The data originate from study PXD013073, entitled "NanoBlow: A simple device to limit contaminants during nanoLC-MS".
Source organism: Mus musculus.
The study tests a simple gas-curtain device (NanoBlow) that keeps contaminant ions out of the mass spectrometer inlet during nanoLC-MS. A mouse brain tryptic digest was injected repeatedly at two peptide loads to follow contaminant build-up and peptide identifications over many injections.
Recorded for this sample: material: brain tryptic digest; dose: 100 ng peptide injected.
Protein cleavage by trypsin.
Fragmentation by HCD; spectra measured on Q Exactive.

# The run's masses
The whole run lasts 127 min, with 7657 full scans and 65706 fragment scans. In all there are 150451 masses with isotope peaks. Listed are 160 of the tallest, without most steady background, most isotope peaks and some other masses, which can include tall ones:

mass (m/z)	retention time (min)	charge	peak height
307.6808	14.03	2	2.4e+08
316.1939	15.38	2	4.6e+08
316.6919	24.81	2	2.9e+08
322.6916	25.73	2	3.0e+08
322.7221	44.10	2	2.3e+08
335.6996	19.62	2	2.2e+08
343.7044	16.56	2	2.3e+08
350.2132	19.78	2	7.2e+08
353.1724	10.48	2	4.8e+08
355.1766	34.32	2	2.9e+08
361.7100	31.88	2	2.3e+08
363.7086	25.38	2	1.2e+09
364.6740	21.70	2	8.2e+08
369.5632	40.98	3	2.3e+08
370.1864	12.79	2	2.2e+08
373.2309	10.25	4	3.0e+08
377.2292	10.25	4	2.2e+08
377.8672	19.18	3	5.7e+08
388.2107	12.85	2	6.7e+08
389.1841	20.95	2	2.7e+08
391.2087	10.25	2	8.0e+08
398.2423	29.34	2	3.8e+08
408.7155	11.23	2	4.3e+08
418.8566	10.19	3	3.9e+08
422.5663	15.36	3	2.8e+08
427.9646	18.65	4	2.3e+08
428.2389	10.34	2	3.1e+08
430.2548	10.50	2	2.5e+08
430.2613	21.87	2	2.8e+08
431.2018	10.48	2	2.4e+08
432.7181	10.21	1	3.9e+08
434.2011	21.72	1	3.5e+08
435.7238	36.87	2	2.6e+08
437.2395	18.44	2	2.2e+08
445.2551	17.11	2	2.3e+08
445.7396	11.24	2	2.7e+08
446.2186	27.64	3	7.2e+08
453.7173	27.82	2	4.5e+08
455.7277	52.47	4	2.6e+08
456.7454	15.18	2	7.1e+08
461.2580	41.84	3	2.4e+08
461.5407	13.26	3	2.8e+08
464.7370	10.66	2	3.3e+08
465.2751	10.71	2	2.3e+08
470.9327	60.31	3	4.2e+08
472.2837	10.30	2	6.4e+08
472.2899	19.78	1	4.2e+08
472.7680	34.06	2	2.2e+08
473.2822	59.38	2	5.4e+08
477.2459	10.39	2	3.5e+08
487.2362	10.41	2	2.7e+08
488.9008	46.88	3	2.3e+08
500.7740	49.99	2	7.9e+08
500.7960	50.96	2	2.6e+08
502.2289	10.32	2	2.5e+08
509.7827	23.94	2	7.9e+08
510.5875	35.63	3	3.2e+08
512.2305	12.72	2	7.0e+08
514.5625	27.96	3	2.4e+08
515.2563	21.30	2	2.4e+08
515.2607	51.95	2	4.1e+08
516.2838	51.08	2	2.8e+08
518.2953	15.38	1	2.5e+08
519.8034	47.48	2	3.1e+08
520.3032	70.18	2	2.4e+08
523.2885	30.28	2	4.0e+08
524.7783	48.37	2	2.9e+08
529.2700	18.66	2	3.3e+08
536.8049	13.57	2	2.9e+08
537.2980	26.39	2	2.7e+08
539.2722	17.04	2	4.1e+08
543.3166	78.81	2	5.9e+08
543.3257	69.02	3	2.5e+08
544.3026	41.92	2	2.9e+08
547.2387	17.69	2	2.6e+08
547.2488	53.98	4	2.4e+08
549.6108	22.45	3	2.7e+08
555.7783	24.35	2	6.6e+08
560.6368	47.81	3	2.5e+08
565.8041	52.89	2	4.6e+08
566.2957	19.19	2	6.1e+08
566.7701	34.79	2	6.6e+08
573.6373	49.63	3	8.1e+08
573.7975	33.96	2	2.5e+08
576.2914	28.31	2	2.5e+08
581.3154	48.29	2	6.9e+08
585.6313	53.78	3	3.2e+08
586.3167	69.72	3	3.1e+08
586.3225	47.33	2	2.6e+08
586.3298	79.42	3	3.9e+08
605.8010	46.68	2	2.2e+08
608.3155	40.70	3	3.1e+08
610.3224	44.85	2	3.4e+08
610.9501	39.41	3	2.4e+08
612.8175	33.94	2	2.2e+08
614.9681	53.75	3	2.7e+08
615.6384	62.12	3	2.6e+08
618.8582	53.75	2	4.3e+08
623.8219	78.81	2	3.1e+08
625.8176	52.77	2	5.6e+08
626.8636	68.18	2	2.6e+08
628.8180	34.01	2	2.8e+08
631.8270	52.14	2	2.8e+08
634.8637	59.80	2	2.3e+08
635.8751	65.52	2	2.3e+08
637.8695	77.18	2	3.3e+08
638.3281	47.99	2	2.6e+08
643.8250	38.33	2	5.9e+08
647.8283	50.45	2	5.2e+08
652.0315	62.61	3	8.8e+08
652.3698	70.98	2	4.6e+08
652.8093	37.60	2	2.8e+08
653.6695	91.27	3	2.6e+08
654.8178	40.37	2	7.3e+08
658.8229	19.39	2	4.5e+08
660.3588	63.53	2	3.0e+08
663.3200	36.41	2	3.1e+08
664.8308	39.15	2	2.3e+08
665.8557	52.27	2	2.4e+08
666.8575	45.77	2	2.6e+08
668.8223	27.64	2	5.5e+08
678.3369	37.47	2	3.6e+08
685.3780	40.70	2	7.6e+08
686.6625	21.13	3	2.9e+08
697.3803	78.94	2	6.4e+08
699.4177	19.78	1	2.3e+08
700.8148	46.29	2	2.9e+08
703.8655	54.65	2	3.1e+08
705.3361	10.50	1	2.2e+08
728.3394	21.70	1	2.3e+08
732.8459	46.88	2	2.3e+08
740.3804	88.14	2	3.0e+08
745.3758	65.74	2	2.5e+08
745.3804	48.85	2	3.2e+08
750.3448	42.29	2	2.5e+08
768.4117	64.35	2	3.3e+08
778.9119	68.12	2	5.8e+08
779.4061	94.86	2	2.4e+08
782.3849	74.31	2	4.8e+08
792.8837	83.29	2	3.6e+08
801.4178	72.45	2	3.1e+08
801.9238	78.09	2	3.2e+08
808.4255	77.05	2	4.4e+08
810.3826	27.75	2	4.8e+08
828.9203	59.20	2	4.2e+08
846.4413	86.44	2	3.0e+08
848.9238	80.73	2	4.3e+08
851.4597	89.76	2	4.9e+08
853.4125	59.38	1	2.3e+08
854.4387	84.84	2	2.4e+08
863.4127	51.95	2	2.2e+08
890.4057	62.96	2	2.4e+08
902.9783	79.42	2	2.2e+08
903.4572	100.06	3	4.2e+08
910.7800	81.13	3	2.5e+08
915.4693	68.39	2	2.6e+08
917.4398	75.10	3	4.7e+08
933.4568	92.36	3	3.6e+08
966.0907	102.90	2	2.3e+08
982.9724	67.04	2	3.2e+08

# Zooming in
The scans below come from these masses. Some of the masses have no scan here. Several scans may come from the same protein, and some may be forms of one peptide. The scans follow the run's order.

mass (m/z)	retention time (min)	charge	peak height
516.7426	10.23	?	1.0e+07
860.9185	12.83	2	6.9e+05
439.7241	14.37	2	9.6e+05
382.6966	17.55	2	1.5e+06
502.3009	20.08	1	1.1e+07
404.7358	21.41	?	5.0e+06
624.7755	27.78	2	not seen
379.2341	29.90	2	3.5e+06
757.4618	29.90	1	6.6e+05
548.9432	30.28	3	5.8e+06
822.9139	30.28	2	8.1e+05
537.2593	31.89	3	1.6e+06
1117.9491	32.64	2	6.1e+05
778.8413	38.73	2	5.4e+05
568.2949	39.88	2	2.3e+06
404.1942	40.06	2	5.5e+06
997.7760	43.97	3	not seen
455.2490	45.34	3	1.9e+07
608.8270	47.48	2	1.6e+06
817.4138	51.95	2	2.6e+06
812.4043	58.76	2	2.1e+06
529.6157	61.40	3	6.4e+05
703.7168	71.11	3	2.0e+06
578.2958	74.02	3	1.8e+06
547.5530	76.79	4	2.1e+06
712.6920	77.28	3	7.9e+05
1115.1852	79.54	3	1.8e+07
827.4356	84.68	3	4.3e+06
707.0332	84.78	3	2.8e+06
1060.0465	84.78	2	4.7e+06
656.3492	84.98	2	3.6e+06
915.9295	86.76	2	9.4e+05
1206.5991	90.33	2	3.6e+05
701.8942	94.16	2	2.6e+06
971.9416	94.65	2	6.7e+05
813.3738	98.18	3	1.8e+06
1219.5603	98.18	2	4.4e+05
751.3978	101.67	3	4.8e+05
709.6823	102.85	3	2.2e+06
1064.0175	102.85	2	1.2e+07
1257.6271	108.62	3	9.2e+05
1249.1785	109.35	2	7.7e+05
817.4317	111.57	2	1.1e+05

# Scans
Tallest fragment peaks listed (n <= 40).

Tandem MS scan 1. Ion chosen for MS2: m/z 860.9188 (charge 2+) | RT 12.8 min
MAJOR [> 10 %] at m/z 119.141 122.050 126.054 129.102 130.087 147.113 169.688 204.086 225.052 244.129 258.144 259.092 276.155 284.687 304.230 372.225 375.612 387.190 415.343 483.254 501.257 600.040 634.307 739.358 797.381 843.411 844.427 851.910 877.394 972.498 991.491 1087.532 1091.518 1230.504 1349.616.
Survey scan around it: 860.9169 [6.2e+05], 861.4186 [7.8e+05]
Marked peaks: 147.113: y1 +K | 276.155: y2 +E | 634.307: y5 +TQE | 877.394: y7 +QD | 1091.518: y9 +TI | 1349.616: y11 +EE | 739.358: y12++ +K | 244.129: b2 +KD | 372.225: b3 +K | 501.257: b4 +E | 844.427: b7 +ETI | 972.498: b8 +Q | 1087.532: b9 +D | 129.102: y1-H2O | 130.087: y1-NH3 | 258.144: y2-H2O | 387.190: y3-H2O | 483.254: b4-H2O | 851.910: parent-H2O++ | 259.092: int(EE)
Leading candidate: KDKEETIQDTQEEK
P(correct): 0.99

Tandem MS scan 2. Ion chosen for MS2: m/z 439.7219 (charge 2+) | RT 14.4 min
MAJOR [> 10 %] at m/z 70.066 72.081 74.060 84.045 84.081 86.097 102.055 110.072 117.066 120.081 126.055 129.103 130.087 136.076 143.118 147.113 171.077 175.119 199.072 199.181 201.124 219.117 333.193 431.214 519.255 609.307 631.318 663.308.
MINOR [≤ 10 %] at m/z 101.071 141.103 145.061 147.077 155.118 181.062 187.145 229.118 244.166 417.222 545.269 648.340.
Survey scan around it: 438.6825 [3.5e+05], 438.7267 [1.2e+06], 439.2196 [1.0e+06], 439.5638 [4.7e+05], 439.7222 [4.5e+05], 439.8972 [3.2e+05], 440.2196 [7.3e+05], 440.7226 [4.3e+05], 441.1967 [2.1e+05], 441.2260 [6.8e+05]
Marked peaks: 175.119: y1 +R | 333.193: y3 +SA | 609.307: y5 +FE | 663.308: y6-NH3 | 74.060: a1 | 431.214: parent-NH3++ | 70.066: Imm-P | 84.045: Imm-E-H2O | 102.055: Imm-E | 120.081: Imm-F
Leading candidate: TPAFESAR
P(correct): 0.90

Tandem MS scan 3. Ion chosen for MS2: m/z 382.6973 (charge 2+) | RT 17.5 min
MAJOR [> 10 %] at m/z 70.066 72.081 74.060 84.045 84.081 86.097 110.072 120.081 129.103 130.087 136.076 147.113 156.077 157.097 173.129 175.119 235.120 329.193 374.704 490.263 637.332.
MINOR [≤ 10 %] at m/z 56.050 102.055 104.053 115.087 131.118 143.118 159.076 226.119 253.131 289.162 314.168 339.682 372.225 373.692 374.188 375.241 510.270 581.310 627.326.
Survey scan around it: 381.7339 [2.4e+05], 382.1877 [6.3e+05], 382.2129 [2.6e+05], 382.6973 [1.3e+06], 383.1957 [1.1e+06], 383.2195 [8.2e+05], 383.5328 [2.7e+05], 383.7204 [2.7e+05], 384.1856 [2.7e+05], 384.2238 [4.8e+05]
Marked peaks: nothing assigned
Leading candidate: no reliable match

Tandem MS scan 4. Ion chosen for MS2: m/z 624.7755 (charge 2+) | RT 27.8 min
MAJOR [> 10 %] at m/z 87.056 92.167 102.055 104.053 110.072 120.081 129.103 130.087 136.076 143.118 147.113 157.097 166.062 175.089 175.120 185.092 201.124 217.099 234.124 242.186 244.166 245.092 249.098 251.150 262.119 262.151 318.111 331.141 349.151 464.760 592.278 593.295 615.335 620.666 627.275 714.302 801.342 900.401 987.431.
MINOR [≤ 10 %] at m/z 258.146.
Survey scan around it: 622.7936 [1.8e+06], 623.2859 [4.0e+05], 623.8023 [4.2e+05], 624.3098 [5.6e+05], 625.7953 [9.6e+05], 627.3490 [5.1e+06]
Marked peaks: 175.120: y1 +R | 262.151: y2 +S | 627.275: y5 +YSD | 714.302: y6 +S | 801.342: y7 +S | 900.401: y8 +V | 987.431: y9 +S | 262.119: b2 +FN | 349.151: b3 +S | 245.092: b2-NH3 | 331.141: b3-H2O | 234.124: a2 | 87.056: Imm-N | 120.081: Imm-F | 136.076: Imm-Y
Leading candidate: FNSVSSYSDSR
P(correct): 0.90

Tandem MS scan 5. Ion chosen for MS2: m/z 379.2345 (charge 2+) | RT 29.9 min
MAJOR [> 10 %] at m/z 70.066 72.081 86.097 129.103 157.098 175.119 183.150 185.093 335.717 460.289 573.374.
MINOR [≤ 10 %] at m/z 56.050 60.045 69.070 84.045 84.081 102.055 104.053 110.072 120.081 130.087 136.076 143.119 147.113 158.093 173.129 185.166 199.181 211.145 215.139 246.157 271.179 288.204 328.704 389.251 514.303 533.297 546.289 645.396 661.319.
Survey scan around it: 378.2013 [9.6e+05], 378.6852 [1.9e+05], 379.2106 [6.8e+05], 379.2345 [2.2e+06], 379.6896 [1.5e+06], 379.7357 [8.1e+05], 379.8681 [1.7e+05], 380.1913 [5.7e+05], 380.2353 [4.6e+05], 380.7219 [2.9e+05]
Marked peaks: 175.119: y1 +R | 288.204: y2 +I | 389.251: y3 +T | 460.289: y4 +A | 573.374: y5 +I | 335.717: y6++ +P | 185.093: b2 +SP | 158.093: y1-NH3 | 271.179: y2-NH3 | 60.045: a1 | 157.098: a2 | 183.150: int(PI-CO) | 211.145: int(PI) | 215.139: int(TI) | 70.066: Imm-P | 86.097: Imm-L/I
Leading candidate: SPIATIR
P(correct): 0.99

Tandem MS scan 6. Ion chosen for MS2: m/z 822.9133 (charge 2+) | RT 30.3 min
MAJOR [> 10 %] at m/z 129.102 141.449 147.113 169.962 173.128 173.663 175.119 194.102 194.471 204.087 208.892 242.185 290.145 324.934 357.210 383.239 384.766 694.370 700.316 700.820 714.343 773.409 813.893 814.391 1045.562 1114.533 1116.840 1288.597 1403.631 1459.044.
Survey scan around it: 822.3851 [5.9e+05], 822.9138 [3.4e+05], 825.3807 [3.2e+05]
Marked peaks: 147.113: y1 +K | 383.239: y3 +HV | 714.343: y6 +ESD | 1288.597: y12 | 1403.631: y13 +D | 242.185: b2 +KI | 357.210: b3 +D | 773.409: b7 | 700.316: b13++ | 129.102: y1-H2O | 813.893: parent-H2O++ | 814.391: parent-NH3++ | 700.820: b13++ M+1
Leading candidate: KIDESSLTGESDHVK
P(correct): 0.99

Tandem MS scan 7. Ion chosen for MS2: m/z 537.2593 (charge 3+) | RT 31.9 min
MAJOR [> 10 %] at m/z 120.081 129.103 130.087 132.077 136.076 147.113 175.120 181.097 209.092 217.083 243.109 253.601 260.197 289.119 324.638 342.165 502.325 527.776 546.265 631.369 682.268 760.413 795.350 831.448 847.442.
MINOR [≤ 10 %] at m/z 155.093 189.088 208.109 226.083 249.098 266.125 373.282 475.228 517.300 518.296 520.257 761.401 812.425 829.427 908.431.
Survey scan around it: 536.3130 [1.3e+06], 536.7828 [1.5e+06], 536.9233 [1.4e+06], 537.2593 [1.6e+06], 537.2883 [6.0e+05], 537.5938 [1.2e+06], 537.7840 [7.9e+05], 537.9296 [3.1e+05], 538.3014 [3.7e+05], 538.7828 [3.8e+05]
Marked peaks: 147.113: y1 +K | 517.300: y5 | 253.601: b4++ | 289.119: b5++ +A | 324.638: b6++ +A | 129.103: y1-H2O | 130.087: y1-NH3
Leading candidate: HC[+57.0215]HAAAATC[+57.0215]ILEAGK
P(correct): 0.90
Alternative assignments: HQAFEAELHANADR selected as M+1, probability 0.05
Further peaks fit a co-eluting peptide: NQAEEELIK, 2+, precursor 537.28. Ions: 243.109: b2 | 260.197: y2 | 373.282: y3 | 502.325: y4 | 631.369: y5 | 760.413: y6 | 831.448: y7

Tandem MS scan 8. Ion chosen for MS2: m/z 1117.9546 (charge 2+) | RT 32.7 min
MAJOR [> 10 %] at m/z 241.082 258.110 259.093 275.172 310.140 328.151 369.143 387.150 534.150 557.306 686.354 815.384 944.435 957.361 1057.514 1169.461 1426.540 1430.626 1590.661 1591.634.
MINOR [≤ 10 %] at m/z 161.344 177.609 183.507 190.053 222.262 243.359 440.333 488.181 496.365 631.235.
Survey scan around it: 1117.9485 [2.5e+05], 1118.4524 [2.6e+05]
Marked peaks: 275.172: y3 +GAK | 557.306: y6 +PGQ | 686.354: y7 +E | 815.384: y8 +E | 944.435: y9 +E | 1057.514: y10 +L | 1430.626: y13 +DEE | 1590.661: y14 +C[+57.0215] | 259.093: b2 +EE | 387.150: b3 +Q | 241.082: b2-H2O | 369.143: b3-H2O | 258.110: int(EQ) | 534.150: int(EEC[+57.0215]D)
Leading candidate: EEQEEC[+57.0215]DEELEEEPGQGAK
P(correct): 0.99

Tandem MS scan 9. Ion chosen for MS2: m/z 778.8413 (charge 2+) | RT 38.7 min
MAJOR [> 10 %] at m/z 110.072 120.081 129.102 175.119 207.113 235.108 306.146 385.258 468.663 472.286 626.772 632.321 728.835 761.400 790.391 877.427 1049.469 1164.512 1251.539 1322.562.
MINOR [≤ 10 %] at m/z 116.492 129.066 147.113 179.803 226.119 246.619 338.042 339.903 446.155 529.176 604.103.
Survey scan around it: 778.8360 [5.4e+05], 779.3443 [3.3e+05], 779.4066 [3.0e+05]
Marked peaks: 175.119: y1 +R | 385.258: y3 +PL | 472.286: y4 +S | 632.321: y5 +C[+57.0215] | 790.391: y7 +GT | 877.427: y8 +S | 1049.469: y10 +GD | 1164.512: y11 +D | 1251.539: y12 +S | 1322.562: y13 +A | 235.108: b2 +SF | 306.146: b3 +A | 207.113: a2 | 120.081: Imm-F
Leading candidate: SFASDGDSGTC[+57.0215]SPLR
P(correct): 0.99

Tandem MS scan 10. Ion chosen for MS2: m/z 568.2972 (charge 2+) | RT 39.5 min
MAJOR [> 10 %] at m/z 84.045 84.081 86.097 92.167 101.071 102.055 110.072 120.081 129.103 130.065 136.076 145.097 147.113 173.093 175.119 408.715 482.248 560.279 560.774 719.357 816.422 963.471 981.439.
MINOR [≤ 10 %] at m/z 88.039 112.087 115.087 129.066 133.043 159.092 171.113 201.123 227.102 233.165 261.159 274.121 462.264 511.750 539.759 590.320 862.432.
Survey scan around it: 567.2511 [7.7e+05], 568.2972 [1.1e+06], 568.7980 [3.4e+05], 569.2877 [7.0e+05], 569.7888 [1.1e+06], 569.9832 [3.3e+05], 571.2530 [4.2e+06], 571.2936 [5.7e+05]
Marked peaks: 175.119: y1 +R | 462.264: y4 +SLS | 590.320: y5 +Q | 719.357: y6 +E | 816.422: y7 +P | 408.715: y7++ | 963.471: y8 +F | 482.248: y8++ | 173.093: b2 +TA | 145.097: a2 | 201.123: int(SL) | 227.102: int(PE) | 84.045: Imm-E-H2O | 86.097: Imm-L/I | 101.071: Imm-Q | 102.055: Imm-E | 112.087: Imm-R-NH3 | 120.081: Imm-F
Leading candidate: TAFPEQSLSR
P(correct): 0.99

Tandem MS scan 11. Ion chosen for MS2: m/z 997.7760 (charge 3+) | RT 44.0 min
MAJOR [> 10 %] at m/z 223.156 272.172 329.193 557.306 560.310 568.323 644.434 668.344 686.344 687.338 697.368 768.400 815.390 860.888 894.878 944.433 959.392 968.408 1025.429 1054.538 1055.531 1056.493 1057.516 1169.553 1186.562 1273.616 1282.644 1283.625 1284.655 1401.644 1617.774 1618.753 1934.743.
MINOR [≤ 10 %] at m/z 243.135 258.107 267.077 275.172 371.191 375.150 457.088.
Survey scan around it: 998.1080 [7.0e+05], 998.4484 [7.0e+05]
Against scan 8, the neutral mass is about 756.41 Da heavier. Recurring here: that scan's y3, y6, y7, y8, y9 and y10.
Marked peaks: 275.172: y3 +GAK | 557.306: y6 +PGQ | 686.344: y7 +E | 815.390: y8 +E | 944.433: y9 +E | 1057.516: y10 +L | 1186.562: y11 +E | 1401.644: b12 | 668.344: y7-H2O | 894.878: b15-NH3++ | 959.392: b16-NH3++ | 243.135: int(EL) | 258.107: int(EQ)
Leading candidate: VTEGTIREEQEEC[+57.0215]DEELEEEPGQGAK
P(correct): 0.90

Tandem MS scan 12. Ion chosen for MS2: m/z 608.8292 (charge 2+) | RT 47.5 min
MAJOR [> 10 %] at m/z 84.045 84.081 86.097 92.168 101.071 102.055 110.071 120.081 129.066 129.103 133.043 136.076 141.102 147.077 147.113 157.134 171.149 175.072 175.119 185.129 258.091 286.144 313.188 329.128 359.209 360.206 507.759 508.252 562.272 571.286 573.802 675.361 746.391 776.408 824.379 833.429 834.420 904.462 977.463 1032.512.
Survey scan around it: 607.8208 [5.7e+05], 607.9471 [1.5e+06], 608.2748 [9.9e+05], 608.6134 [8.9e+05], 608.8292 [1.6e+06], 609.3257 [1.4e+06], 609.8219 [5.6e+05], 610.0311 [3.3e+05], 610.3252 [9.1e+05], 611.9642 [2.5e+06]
Marked peaks: 175.119: y1 +R | 562.272: y4 +NAW[+15.9949] | 675.361: y5 +L | 746.391: y6 +A | 833.429: y7 +S | 904.462: y8 +A | 1032.512: y9 +Q | 185.129: b2 +AL | 313.188: b3 +Q | 507.759: y9-H2O++ | 508.252: y9-NH3++ | 157.134: a2 | 84.045: Imm-Q-NH3 | 86.097: Imm-L/I | 101.071: Imm-Q
Leading candidate: ALQASALNAW[+15.9949]R
P(correct): 0.70

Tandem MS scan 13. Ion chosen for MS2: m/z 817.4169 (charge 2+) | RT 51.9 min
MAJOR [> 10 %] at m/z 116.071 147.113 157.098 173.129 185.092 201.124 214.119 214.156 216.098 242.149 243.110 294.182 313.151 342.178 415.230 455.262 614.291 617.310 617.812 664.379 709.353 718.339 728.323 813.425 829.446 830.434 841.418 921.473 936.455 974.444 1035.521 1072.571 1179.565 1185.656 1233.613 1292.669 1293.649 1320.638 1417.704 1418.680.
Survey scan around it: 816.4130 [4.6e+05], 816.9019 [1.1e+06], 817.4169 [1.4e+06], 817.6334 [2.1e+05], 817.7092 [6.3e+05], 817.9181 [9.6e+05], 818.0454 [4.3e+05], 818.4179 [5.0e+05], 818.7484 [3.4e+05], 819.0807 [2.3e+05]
Marked peaks: 147.113: y1 +K | 936.455: y8 | 1035.521: y9 +V | 1179.565: y11 +GS | 1292.669: y12 +I | 214.119: b2 +VN | 342.178: b3 +Q | 455.262: b4 +I
Leading candidate: VNQIGSVTESLQAC[+57.0215]K
P(correct): 0.60
Alternative assignments: VNQIGSVTESIQAC[+57.0215]K, probability 0.30

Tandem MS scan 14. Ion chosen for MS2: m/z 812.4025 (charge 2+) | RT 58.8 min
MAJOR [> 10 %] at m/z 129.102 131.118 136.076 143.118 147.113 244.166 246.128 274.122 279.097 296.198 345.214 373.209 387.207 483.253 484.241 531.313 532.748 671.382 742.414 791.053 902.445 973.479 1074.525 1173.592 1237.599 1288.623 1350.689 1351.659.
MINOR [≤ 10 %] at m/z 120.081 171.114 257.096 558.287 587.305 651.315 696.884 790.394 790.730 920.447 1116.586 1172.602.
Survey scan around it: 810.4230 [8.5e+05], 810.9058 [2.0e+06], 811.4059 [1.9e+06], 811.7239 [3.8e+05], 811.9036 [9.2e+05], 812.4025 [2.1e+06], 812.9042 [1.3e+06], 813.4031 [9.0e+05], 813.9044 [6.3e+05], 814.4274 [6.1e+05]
Marked peaks: 147.113: y1 +K | 373.209: y3 +PE | 671.382: y6 +GIQ | 742.414: y7 +A | 902.445: y8 +C[+57.0215] | 973.479: y9 +A | 1074.525: y10 +T | 1237.599: y11 +Y | 1350.689: y12 +L | 274.122: b2 +LC[+57.0215] | 387.207: b3 +L | 651.315: b5 +YT | 129.102: y1-H2O | 483.253: y4-H2O | 484.241: y4-NH3 | 246.128: a2 | 143.118: int(GI-CO) | 171.114: int(GI) | 136.076: Imm-Y
Leading candidate: LC[+57.0215]LYTAC[+57.0215]AGIQPEK
P(correct): 0.99

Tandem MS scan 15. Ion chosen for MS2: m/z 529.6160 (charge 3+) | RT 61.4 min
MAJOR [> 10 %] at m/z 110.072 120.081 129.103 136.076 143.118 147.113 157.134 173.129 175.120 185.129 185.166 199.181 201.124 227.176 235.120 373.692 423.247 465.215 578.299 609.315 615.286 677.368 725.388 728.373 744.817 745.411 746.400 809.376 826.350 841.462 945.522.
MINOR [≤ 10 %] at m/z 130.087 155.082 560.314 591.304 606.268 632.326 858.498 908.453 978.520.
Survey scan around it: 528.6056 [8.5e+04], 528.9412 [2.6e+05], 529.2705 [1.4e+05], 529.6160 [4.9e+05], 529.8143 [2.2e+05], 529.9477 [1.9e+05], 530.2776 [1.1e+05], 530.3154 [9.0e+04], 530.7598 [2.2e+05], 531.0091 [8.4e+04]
Marked peaks: 175.120: y1 +R | 615.286: y4 +NYY | 728.373: y5 +L | 841.462: y6 +I | 978.520: y7 +H | 725.388: y12++ | 235.120: b2 +HP | 609.315: b6 | 373.692: b7++ +H | 591.304: b6-H2O | 155.082: int(PG) | 199.181: int(IL-CO) | 227.176: int(IL) | 110.072: Imm-H | 120.081: Imm-F | 136.076: Imm-Y
Leading candidate: HPGVFAHILNYYR
P(correct): 0.99

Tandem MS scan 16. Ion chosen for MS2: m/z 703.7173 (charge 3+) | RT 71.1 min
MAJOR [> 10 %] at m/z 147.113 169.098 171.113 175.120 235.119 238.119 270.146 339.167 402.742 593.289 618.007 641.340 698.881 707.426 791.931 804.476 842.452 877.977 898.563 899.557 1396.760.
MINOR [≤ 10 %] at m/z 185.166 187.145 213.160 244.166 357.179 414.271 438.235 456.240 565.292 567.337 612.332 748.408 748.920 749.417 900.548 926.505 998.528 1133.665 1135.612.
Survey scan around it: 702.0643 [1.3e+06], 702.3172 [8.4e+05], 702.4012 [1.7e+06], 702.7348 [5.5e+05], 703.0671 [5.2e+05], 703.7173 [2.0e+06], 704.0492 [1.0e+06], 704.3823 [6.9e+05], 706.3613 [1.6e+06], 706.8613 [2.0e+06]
Marked peaks: 175.120: y1 +R | 707.426: y7 | 804.476: y8 +P | 402.742: y8++ | 1396.760: y14 | 698.881: y14++ | 748.408: y15++ +V | 791.931: y16++ +S | 842.452: y17++ +T | 877.977: y18++ +A | 926.505: y19++ +P | 618.007: y19+++ | 998.528: y21++ +GS | 171.113: b2 +LG | 169.098: int(PA) | 235.119: int(HP) | 270.146: int(PAT) | 357.179: int(SPAT) | 593.289: int(PGMGLH)
Leading candidate: LGSPATSVPGMGLHPPGPPLAR
P(correct): 0.99

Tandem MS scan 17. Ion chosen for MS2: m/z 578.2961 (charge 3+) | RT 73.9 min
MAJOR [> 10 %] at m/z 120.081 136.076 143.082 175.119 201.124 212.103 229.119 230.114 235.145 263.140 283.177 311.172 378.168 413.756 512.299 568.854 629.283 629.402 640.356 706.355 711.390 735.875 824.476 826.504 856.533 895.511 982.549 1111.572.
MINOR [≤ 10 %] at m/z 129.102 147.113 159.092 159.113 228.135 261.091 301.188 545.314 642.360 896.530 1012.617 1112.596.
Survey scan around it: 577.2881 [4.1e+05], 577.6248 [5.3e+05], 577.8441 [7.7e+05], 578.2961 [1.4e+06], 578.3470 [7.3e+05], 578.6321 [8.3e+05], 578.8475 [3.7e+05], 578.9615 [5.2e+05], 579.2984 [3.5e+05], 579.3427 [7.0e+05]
Marked peaks: 175.119: y1 +R | 512.299: y4 +SIH | 640.356: y5 +Q | 711.390: y6 +A | 824.476: y7 +I | 895.511: y8 +A | 982.549: y9 +S | 1111.572: y10 +E | 735.875: y13++ +DLM | 263.140: b2 +YV | 378.168: b3 +D | 235.145: a2 | 201.124: int(SI) | 229.119: int(DL) | 261.091: int(ME) | 136.076: Imm-Y
Leading candidate: YVDLMESAIAQSIHR
P(correct): 0.99

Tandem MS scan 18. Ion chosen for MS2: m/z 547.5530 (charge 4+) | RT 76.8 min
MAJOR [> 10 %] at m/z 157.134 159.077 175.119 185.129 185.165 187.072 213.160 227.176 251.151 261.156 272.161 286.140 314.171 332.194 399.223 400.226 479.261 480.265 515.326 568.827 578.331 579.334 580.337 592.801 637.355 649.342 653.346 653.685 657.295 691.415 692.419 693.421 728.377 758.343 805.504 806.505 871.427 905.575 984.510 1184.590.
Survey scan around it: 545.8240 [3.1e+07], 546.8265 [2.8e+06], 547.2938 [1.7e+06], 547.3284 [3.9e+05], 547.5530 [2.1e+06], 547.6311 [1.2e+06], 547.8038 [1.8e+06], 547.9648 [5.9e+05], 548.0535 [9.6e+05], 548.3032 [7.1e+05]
Marked peaks: 175.119: y1 +R | 515.326: y4 +QLV | 568.827: y9++ | 637.355: y10++ +H | 653.346: y16+++ | 653.685: y16+++ M+1
Leading candidate: TKDDLEVIHLIEEHQLVR
P(correct): 0.90

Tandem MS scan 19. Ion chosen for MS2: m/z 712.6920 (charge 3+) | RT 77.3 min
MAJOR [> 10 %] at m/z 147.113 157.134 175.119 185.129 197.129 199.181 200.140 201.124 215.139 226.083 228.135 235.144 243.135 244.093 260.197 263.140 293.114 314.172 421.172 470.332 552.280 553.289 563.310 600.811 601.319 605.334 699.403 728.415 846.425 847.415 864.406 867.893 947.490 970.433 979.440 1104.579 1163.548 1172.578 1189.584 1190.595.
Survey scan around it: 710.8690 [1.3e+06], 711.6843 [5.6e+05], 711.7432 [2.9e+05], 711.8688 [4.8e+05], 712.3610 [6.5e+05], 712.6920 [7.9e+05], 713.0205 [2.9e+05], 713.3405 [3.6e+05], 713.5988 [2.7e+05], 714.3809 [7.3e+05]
Marked peaks: 147.113: y1 +K | 260.197: y2 +L | 470.332: y4 +PL | 699.403: y6 +DN | 846.425: y7 +M[+15.9949] | 947.490: y8 +T | 1189.584: y11 +GAN | 185.129: b2 +AI | 314.172: b3 +E | 847.415: b7 | 1172.578: y11-NH3 | 157.134: a2 | 228.135: int(VGA) | 421.172: int(YEQ) | 1190.595: y11 M+1
Leading candidate: AIEIYEQVGANTM[+15.9949]DNPLLK selected as M+1
P(correct): 0.70
Alternative assignments: AIEIYEQ[+0.9840]VGANTM[+15.9949]DNPLLK, probability 0.10; AIEIYEQVGAN[+0.9840]TM[+15.9949]DNPLLK, probability 0.05

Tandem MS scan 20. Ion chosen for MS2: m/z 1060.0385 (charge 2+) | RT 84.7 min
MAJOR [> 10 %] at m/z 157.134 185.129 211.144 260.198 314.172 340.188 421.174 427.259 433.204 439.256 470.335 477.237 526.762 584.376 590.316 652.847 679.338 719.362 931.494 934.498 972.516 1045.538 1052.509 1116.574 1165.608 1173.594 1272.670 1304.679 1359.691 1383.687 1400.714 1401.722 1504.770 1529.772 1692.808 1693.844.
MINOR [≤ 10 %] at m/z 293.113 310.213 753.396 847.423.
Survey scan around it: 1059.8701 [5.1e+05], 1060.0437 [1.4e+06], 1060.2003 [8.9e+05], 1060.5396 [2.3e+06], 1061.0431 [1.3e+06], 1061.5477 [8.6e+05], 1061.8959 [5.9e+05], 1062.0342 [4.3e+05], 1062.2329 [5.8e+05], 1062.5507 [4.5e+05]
Marked peaks: 260.198: y2 +LK | 470.335: y4 +PL | 584.376: y5 +N | 931.494: y8 +TMD | 1045.538: y9 +N | 1116.574: y10 +A | 1173.594: y11 +G | 1272.670: y12 +V | 1400.714: y13 +Q | 1529.772: y14 +E | 185.129: b2 +AI | 314.172: b3 +E | 427.259: b4 +I | 590.316: b5 +Y | 719.362: b6 +E | 847.423: b7 +Q | 1383.687: y13-NH3 | 157.134: a2 | 211.144: int(PL) | 293.113: int(YE) | 421.174: int(YEQ) | 1401.722: y13 M+1
Leading candidate: AIEIYEQVGANTMDNPLLK
P(correct): 0.99
Further peaks fit a co-eluting peptide: GM[+15.9949]SLNLEPDNVGVVVFGNDK, 2+, precursor 1060.52. Ions: 433.204: y4 | 679.338: y6 | 934.498: y9 | 1359.691: y13

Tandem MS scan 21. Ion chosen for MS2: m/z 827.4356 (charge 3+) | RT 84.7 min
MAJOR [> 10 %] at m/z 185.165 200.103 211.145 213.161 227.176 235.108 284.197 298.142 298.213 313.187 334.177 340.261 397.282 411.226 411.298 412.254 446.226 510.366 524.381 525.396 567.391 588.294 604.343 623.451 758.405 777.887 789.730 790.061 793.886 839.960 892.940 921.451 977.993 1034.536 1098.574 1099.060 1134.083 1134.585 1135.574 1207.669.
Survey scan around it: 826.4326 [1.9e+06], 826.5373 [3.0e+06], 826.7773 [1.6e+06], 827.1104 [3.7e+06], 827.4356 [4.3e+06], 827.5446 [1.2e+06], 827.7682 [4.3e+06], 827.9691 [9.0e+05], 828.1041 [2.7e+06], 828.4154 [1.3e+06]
Marked peaks: 446.226: y4 | 793.886: y14++ | 789.730: y21+++ | 211.145: b2 +LP | 411.226: b4 +AE | 790.061: y21+++ M+1
Leading candidate: LPAELQELPGLTHQYWSAPSDK
P(correct): 0.60

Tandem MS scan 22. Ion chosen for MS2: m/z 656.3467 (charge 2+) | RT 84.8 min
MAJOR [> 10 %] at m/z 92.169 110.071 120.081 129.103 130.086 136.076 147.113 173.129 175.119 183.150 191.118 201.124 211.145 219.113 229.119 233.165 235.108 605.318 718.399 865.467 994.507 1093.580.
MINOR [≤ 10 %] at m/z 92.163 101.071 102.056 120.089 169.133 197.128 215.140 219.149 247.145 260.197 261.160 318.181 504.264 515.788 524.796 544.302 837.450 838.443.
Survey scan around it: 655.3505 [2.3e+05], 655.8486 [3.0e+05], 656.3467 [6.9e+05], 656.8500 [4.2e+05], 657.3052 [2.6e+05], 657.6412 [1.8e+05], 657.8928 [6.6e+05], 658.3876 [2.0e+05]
Marked peaks: 147.113: y1 +K | 260.197: y2 +I | 504.264: y4 +DE | 605.318: y5 +T | 718.399: y6 +L | 865.467: y7 +F | 994.507: y8 +E | 1093.580: y9 +V | 219.113: b2 +AF | 318.181: b3 +V | 129.103: y1-H2O | 130.086: y1-NH3 | 191.118: a2 | 197.128: int(LT-H2O) | 201.124: int(VE-CO) | 215.140: int(LT) | 219.149: int(FV-CO) | 229.119: int(VE) | 233.165: int(FL-CO) | 247.145: int(FV) | 261.160: int(FL) | 102.056: Imm-E | 120.081: Imm-F
Leading candidate: AFVEFLTDEIK
P(correct): 0.99

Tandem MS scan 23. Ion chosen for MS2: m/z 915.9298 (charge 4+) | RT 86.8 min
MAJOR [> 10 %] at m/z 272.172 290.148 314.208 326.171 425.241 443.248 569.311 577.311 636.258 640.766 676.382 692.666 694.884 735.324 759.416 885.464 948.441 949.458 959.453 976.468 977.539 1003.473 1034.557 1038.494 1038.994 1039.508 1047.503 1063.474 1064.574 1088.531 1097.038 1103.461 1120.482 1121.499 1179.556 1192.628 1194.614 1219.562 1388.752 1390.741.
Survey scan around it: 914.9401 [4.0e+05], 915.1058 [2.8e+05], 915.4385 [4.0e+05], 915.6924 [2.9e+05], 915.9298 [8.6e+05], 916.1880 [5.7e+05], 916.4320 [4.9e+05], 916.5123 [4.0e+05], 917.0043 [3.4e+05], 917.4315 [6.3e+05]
Marked peaks: 290.148: y2 +DR | 636.258: y6 | 735.324: y7 +V | 948.441: y9 +NV | 1063.474: y10 +D | 1120.482: y11 +G | 1219.562: y12 +V | 949.458: b9 | 1047.503: b20++ | 1097.038: b21++ +V | 1103.461: y11-NH3 | 959.453: b18-H2O++ | 1003.473: b19-NH3++ | 1038.494: b20-H2O++ | 1038.994: b20-NH3++ | 1088.531: b21-NH3++
Leading candidate: DPSIHSVNVFQGHTDTVTSAVFTVGDNVVSGSDDR selected as M+1
P(correct): 0.85

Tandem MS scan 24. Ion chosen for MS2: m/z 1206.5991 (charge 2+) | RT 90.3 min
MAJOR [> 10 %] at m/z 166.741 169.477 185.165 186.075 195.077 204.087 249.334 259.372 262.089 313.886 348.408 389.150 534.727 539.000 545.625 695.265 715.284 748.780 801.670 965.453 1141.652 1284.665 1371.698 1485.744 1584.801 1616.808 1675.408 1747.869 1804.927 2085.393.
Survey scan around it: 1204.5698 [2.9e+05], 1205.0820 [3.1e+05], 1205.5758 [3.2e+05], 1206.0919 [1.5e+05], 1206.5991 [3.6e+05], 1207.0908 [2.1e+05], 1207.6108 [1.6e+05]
Marked peaks: 1284.665: y11 | 1371.698: y12 +S | 1485.744: y13 +N | 1584.801: y14 +V | 1747.869: y15 +Y | 389.150: b3 +LC[+57.0215]D
Leading candidate: LC[+57.0215]DLYYVNSPELELEELNAK
P(correct): 0.90

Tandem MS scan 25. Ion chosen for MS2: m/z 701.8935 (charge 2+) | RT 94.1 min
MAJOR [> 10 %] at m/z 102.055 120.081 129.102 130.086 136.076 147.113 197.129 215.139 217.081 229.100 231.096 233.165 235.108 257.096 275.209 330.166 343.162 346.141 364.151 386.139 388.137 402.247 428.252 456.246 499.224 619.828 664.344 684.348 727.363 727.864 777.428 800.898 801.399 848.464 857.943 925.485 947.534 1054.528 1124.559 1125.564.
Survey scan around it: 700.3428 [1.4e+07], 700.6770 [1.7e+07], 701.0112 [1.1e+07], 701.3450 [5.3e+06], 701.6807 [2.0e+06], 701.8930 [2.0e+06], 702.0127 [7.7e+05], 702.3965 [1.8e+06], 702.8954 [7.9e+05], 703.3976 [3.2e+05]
Marked peaks: 402.247: y3 +INR | 664.344: y5 +FD | 777.428: y6 +I | 848.464: y7 +A | 947.534: y8 +V | 343.162: b3 +LDN | 456.246: b4 +L | 428.252: a4 | 120.081: Imm-F
Leading candidate: LDNLVAIFDINR
P(correct): 0.99

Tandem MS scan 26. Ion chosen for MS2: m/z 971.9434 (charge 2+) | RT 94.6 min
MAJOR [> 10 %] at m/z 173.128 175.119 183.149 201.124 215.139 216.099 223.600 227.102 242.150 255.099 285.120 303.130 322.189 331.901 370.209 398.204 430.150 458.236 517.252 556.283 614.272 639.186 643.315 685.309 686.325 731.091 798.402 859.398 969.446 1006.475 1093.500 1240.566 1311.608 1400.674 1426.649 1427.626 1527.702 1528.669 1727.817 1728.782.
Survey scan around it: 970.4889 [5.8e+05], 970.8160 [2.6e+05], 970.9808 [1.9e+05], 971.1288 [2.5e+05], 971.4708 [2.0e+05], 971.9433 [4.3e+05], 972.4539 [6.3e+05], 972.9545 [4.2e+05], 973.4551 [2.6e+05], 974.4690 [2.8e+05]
Marked peaks: 175.119: y1 +R | 322.189: y2 +F | 556.283: y4 +SF | 643.315: y5 +S | 859.398: y7 +SE | 1006.475: y8 +F | 1093.500: y9 +S | 1240.566: y10 +F | 1311.608: y11 +A | 1426.649: y12 +N[+0.9840] | 1527.702: y13 +T | 1727.817: y15 +SL | 216.099: b2 +SQ | 303.130: b3 +S | 285.120: b3-H2O | 398.204: b4-H2O | 614.272: b6-H2O | 685.309: b7-H2O | 173.128: int(SL-CO) | 201.124: int(SL) | 215.139: int(LT)
Leading candidate: SQSLTN[+0.9840]AFSFSESSFFR
P(correct): 0.99

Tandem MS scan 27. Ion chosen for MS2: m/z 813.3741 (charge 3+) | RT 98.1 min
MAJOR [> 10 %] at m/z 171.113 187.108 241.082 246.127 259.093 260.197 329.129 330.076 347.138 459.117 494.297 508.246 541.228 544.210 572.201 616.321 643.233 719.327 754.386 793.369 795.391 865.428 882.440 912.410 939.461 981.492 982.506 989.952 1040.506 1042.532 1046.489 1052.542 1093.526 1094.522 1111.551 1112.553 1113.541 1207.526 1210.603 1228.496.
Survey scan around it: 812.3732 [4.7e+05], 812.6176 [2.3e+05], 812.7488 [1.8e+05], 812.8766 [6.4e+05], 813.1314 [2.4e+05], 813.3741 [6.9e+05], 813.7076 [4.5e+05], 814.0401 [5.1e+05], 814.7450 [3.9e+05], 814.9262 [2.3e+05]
Marked peaks: 260.197: y2 +LK | 494.297: y4 +SF | 882.440: y7 +SWD | 939.461: y8 +G | 1040.506: y9 +T | 1111.551: y10 +A | 1210.603: y11 +V | 989.952: y19++ | 1046.489: y20++ +L | 187.108: b2 +VS | 347.138: b3 +C[+57.0215] | 616.321: b6 +LGV | 1228.496: b12 | 1093.526: y10-H2O | 1094.522: y10-NH3 | 329.129: b3-H2O | 171.113: int(LG) | 1112.553: y10 M+1
Leading candidate: VSC[+57.0215]LGVTDDGMAVATGSWDSFLK, carrying a sodium ion in place of a proton (+21.982 Da) at an undetermined site
P(correct): 0.90

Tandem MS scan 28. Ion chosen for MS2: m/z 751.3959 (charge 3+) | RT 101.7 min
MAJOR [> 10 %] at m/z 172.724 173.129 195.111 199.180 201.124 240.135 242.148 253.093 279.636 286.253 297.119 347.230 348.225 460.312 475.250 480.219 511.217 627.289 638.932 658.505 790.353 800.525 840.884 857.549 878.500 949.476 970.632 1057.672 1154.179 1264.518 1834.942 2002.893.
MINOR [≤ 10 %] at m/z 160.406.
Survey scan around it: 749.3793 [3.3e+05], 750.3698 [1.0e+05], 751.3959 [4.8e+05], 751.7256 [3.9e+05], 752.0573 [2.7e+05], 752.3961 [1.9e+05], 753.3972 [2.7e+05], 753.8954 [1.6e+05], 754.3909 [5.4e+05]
Marked peaks: 347.230: y3 +SIK | 460.312: y4 +L | 800.525: y7 +NLI | 857.549: y8 +G | 970.632: y9 +L | 1057.672: y10 +S | 253.093: b2 +DH | 480.219: b4 +LN | 627.289: b5 +F | 790.353: b6 +Y | 1264.518: b11-H2O | 173.129: int(SL-CO) | 201.124: int(SL)
Leading candidate: DHLNFYC[+57.0215]TGSSLGNLILSIK
P(correct): 0.90

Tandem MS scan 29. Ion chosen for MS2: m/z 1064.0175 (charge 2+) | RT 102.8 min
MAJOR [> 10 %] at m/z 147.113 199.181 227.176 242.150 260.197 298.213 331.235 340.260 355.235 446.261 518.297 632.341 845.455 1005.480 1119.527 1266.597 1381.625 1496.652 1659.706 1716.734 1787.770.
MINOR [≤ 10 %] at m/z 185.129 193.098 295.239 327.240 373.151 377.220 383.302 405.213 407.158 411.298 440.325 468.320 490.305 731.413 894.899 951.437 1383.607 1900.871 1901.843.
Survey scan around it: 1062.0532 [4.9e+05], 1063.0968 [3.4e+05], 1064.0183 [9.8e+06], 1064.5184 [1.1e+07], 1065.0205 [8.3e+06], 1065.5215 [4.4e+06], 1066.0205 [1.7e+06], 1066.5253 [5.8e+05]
Marked peaks: 147.113: y1 +K | 260.197: y2 +L | 331.235: y3 +A | 446.261: y4 +D | 632.341: y5 +W | 731.413: y6 +V | 845.455: y7 +N | 1005.480: y8 +C[+57.0215] | 1119.527: y9 +N | 1266.597: y10 +F | 1381.625: y11 +D | 1496.652: y12 +D | 1659.706: y13 +Y | 1716.734: y14 +G | 1787.770: y15 +A | 1900.871: y16 +L | 227.176: b2 +LL | 340.260: b3 +L | 411.298: b4 +A | 468.320: b5 +G | 199.181: a2 | 383.302: a4 | 440.325: a5 | 185.129: int(LA) | 242.150: int(LAG) | 298.213: int(LLA) | 355.235: int(LLAG) | 373.151: int(WDA) | 405.213: int(LAGY) | 407.158: int(AGYD)
Leading candidate: LLLAGYDDFNC[+57.0215]NVWDALK
P(correct): 0.99

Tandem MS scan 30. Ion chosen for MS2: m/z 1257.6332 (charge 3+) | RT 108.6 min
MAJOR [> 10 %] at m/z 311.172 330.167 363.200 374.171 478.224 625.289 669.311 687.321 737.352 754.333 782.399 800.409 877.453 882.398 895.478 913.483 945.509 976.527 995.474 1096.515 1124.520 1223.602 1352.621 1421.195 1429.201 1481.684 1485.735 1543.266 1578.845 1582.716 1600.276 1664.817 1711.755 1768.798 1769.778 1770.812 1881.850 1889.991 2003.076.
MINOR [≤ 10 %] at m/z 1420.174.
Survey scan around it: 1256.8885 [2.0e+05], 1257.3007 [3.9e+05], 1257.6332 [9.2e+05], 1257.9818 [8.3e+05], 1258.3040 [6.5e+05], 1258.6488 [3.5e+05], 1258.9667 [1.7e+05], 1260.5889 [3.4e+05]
Marked peaks: 363.200: y3 +STR | 478.224: y4 +D | 625.289: y5 +F | 754.333: y6 +E | 882.398: y7 +Q | 995.474: y8 +L | 1124.520: y9 +E | 1223.602: y10 +V | 1352.621: y11 +E | 1481.684: y12 +E | 1582.716: y13 +T | 1711.755: y14 +E | 1768.798: y15 +G | 1881.850: y16 +I | 1600.276: y28++ | 1664.817: y29++ +E | 330.167: b3 +LSE | 687.321: b6 +LED | 800.409: b7 +L | 913.483: b8 +L | 1578.845: b14 | 1889.991: b17 +PDV | 945.509: b17++ | 2003.076: b18 +I | 1421.195: y25-NH3++ | 669.311: b6-H2O | 782.399: b7-H2O | 895.478: b8-H2O
Leading candidate: LSELEDLLPSRPEVPDVIGETEEVELQEFDSTR
P(correct): 0.80
Alternative assignments: LSELEDLLPSRPEVPNVIGETEEVELQEFDSTR selected as M+1, probability 0.15

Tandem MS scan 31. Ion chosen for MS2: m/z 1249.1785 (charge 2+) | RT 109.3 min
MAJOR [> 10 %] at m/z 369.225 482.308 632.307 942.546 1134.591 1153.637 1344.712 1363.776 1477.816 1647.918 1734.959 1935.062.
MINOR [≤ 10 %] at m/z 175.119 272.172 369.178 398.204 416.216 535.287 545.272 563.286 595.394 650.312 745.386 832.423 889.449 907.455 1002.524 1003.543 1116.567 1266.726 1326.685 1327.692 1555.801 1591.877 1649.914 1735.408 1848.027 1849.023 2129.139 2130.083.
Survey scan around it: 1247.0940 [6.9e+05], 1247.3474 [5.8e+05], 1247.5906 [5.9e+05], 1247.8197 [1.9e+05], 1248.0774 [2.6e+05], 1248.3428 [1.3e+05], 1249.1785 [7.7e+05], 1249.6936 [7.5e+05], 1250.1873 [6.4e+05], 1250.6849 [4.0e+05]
Marked peaks: 175.119: y1 +R | 272.172: y2 +P | 369.225: y3 +P | 482.308: y4 +L | 595.394: y5 +L | 942.546: y8 +PSY | 1153.637: y10 +PN | 1266.726: y11 +L | 1363.776: y12 +P | 1477.816: y13 +N | 1647.918: y15 +GL | 1734.959: y16 +S | 1848.027: y17 +I | 1935.062: y18 +S | 563.286: b6 | 650.312: b7 +S | 907.455: b10 +ISG | 1134.591: b12 +LN | 1344.712: b14 +PL | 1555.801: b16 +PN | 2129.139: b21 | 545.272: b6-H2O | 632.307: b7-H2O | 745.386: b8-H2O | 832.423: b9-H2O | 889.449: b10-H2O | 1002.524: b11-H2O | 1116.567: b12-H2O | 1326.685: b14-H2O | 1327.692: b14-NH3 | 535.287: a6 | 1849.023: y17 M+1
Leading candidate: FSTGGLSISGLNPLPNPSYLLPPR
P(correct): 0.99

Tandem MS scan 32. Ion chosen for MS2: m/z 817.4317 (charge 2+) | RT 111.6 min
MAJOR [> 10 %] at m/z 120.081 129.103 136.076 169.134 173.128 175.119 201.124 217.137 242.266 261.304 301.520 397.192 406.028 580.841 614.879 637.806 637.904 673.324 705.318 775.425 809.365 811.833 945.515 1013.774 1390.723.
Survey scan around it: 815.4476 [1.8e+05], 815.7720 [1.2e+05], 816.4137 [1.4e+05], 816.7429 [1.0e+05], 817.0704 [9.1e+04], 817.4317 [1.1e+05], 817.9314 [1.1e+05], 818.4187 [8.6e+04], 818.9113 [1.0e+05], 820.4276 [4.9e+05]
Marked peaks: nothing assigned
Leading candidate: unassigned

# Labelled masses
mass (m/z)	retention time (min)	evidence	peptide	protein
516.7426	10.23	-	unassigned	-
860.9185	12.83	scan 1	KDKEETIQDTQEEK	Epb41l2
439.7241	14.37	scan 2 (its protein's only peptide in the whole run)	TPAFESAR	Rb1cc1 (rests on one peptide)
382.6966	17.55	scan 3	unassigned	-
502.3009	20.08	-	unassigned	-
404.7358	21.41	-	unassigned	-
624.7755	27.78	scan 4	FNSVSSYSDSR	Nos1
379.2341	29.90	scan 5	SPIATIR	Wdr37
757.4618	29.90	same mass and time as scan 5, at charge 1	SPIATIR	Wdr37
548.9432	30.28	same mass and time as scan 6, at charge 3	KIDESSLTGESDHVK	Atp2b1 (or a close relative)
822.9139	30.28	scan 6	KIDESSLTGESDHVK	Atp2b1 (or a close relative)
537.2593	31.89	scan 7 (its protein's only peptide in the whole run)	HC[+57.0215]HAAAATC[+57.0215]ILEAGK	Commd3 (rests on one peptide)
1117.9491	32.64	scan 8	EEQEEC[+57.0215]DEELEEEPGQGAK	Epb41l2
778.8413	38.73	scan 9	SFASDGDSGTC[+57.0215]SPLR	Add1
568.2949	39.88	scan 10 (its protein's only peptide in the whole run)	TAFPEQSLSR	Shisa6 (rests on one peptide)
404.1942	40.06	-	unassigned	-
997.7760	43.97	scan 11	VTEGTIREEQEEC[+57.0215]DEELEEEPGQGAK	Epb41l2
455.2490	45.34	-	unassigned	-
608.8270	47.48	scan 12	ALQASALNAW[+15.9949]R (uncertain)	Aldoc, if the peptide is right
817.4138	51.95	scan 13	VNQIGSVTESLQAC[+57.0215]K (I or L uncertain)	Eno1 (or a close relative)
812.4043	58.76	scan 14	LC[+57.0215]LYTAC[+57.0215]AGIQPEK	Me2
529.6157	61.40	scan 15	HPGVFAHILNYYR	Kcnc1
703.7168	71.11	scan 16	LGSPATSVPGMGLHPPGPPLAR	Lnpk
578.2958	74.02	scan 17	YVDLMESAIAQSIHR	Cadps2
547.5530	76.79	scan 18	TKDDLEVIHLIEEHQLVR	RO60
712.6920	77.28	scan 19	AIEIYEQVGANTM[+15.9949]DNPLLK selected as M+1 (modification uncertain)	Napb
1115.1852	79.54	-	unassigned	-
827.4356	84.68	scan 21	LPAELQELPGLTHQYWSAPSDK (uncertain)	Apex1, if the peptide is right
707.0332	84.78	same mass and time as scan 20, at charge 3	AIEIYEQVGANTMDNPLLK	Napb
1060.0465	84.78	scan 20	AIEIYEQVGANTMDNPLLK	Napb
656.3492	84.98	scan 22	AFVEFLTDEIK	C1qbp
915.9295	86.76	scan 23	DPSIHSVNVFQGHTDTVTSAVFTVGDNVVSGSDDR selected as M+1	Wdr37
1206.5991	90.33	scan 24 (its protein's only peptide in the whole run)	LC[+57.0215]DLYYVNSPELELEELNAK	Pdk1 (rests on one peptide)
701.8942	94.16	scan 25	LDNLVAIFDINR	Tkt
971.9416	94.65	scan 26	SQSLTN[+0.9840]AFSFSESSFFR	Syn2
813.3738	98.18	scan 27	VSC[+57.0215]LGVTDDGMAVATGSWDSFLK with a sodium ion in place of a proton (+21.982 Da) (unlocalised)	Gnb1 (or a close relative)
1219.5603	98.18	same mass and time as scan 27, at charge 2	VSC[+57.0215]LGVTDDGMAVATGSWDSFLK plus a sodium ion in place of a proton (+21.982 Da), site not determined	Gnb1 (or a close relative)
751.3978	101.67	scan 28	DHLNFYC[+57.0215]TGSSLGNLILSIK	Rap1gap2
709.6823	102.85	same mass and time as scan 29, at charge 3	LLLAGYDDFNC[+57.0215]NVWDALK	Gnb1
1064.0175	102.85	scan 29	LLLAGYDDFNC[+57.0215]NVWDALK	Gnb1
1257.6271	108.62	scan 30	LSELEDLLPSRPEVPDVIGETEEVELQEFDSTR (uncertain)	Dnaja2 (or a close relative), if the peptide is right
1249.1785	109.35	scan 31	FSTGGLSISGLNPLPNPSYLLPPR	Ina
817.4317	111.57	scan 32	unassigned	-

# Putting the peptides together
- Scans 1, 8 and 11: 3 peptides of Band 4.1-like protein 2 (Epb41l2, O70318). These scans cover residues 164-177 and 744-769 of its 988 residues.
- Scans 5 and 23: 2 peptides of WD repeat-containing protein 37 (Wdr37, Q8CBE3). These scans cover residues 356-390 and 402-408 of its 496 residues.
- Scans 27 and 29: 2 peptides of Guanine nucleotide-binding protein G(I)/G(S)/G(T) subunit beta-1 (Gnb1, P62874). These scans cover residues 284-301 and 315-337 of its 340 residues. 1 of the peptides could also come from a close relative.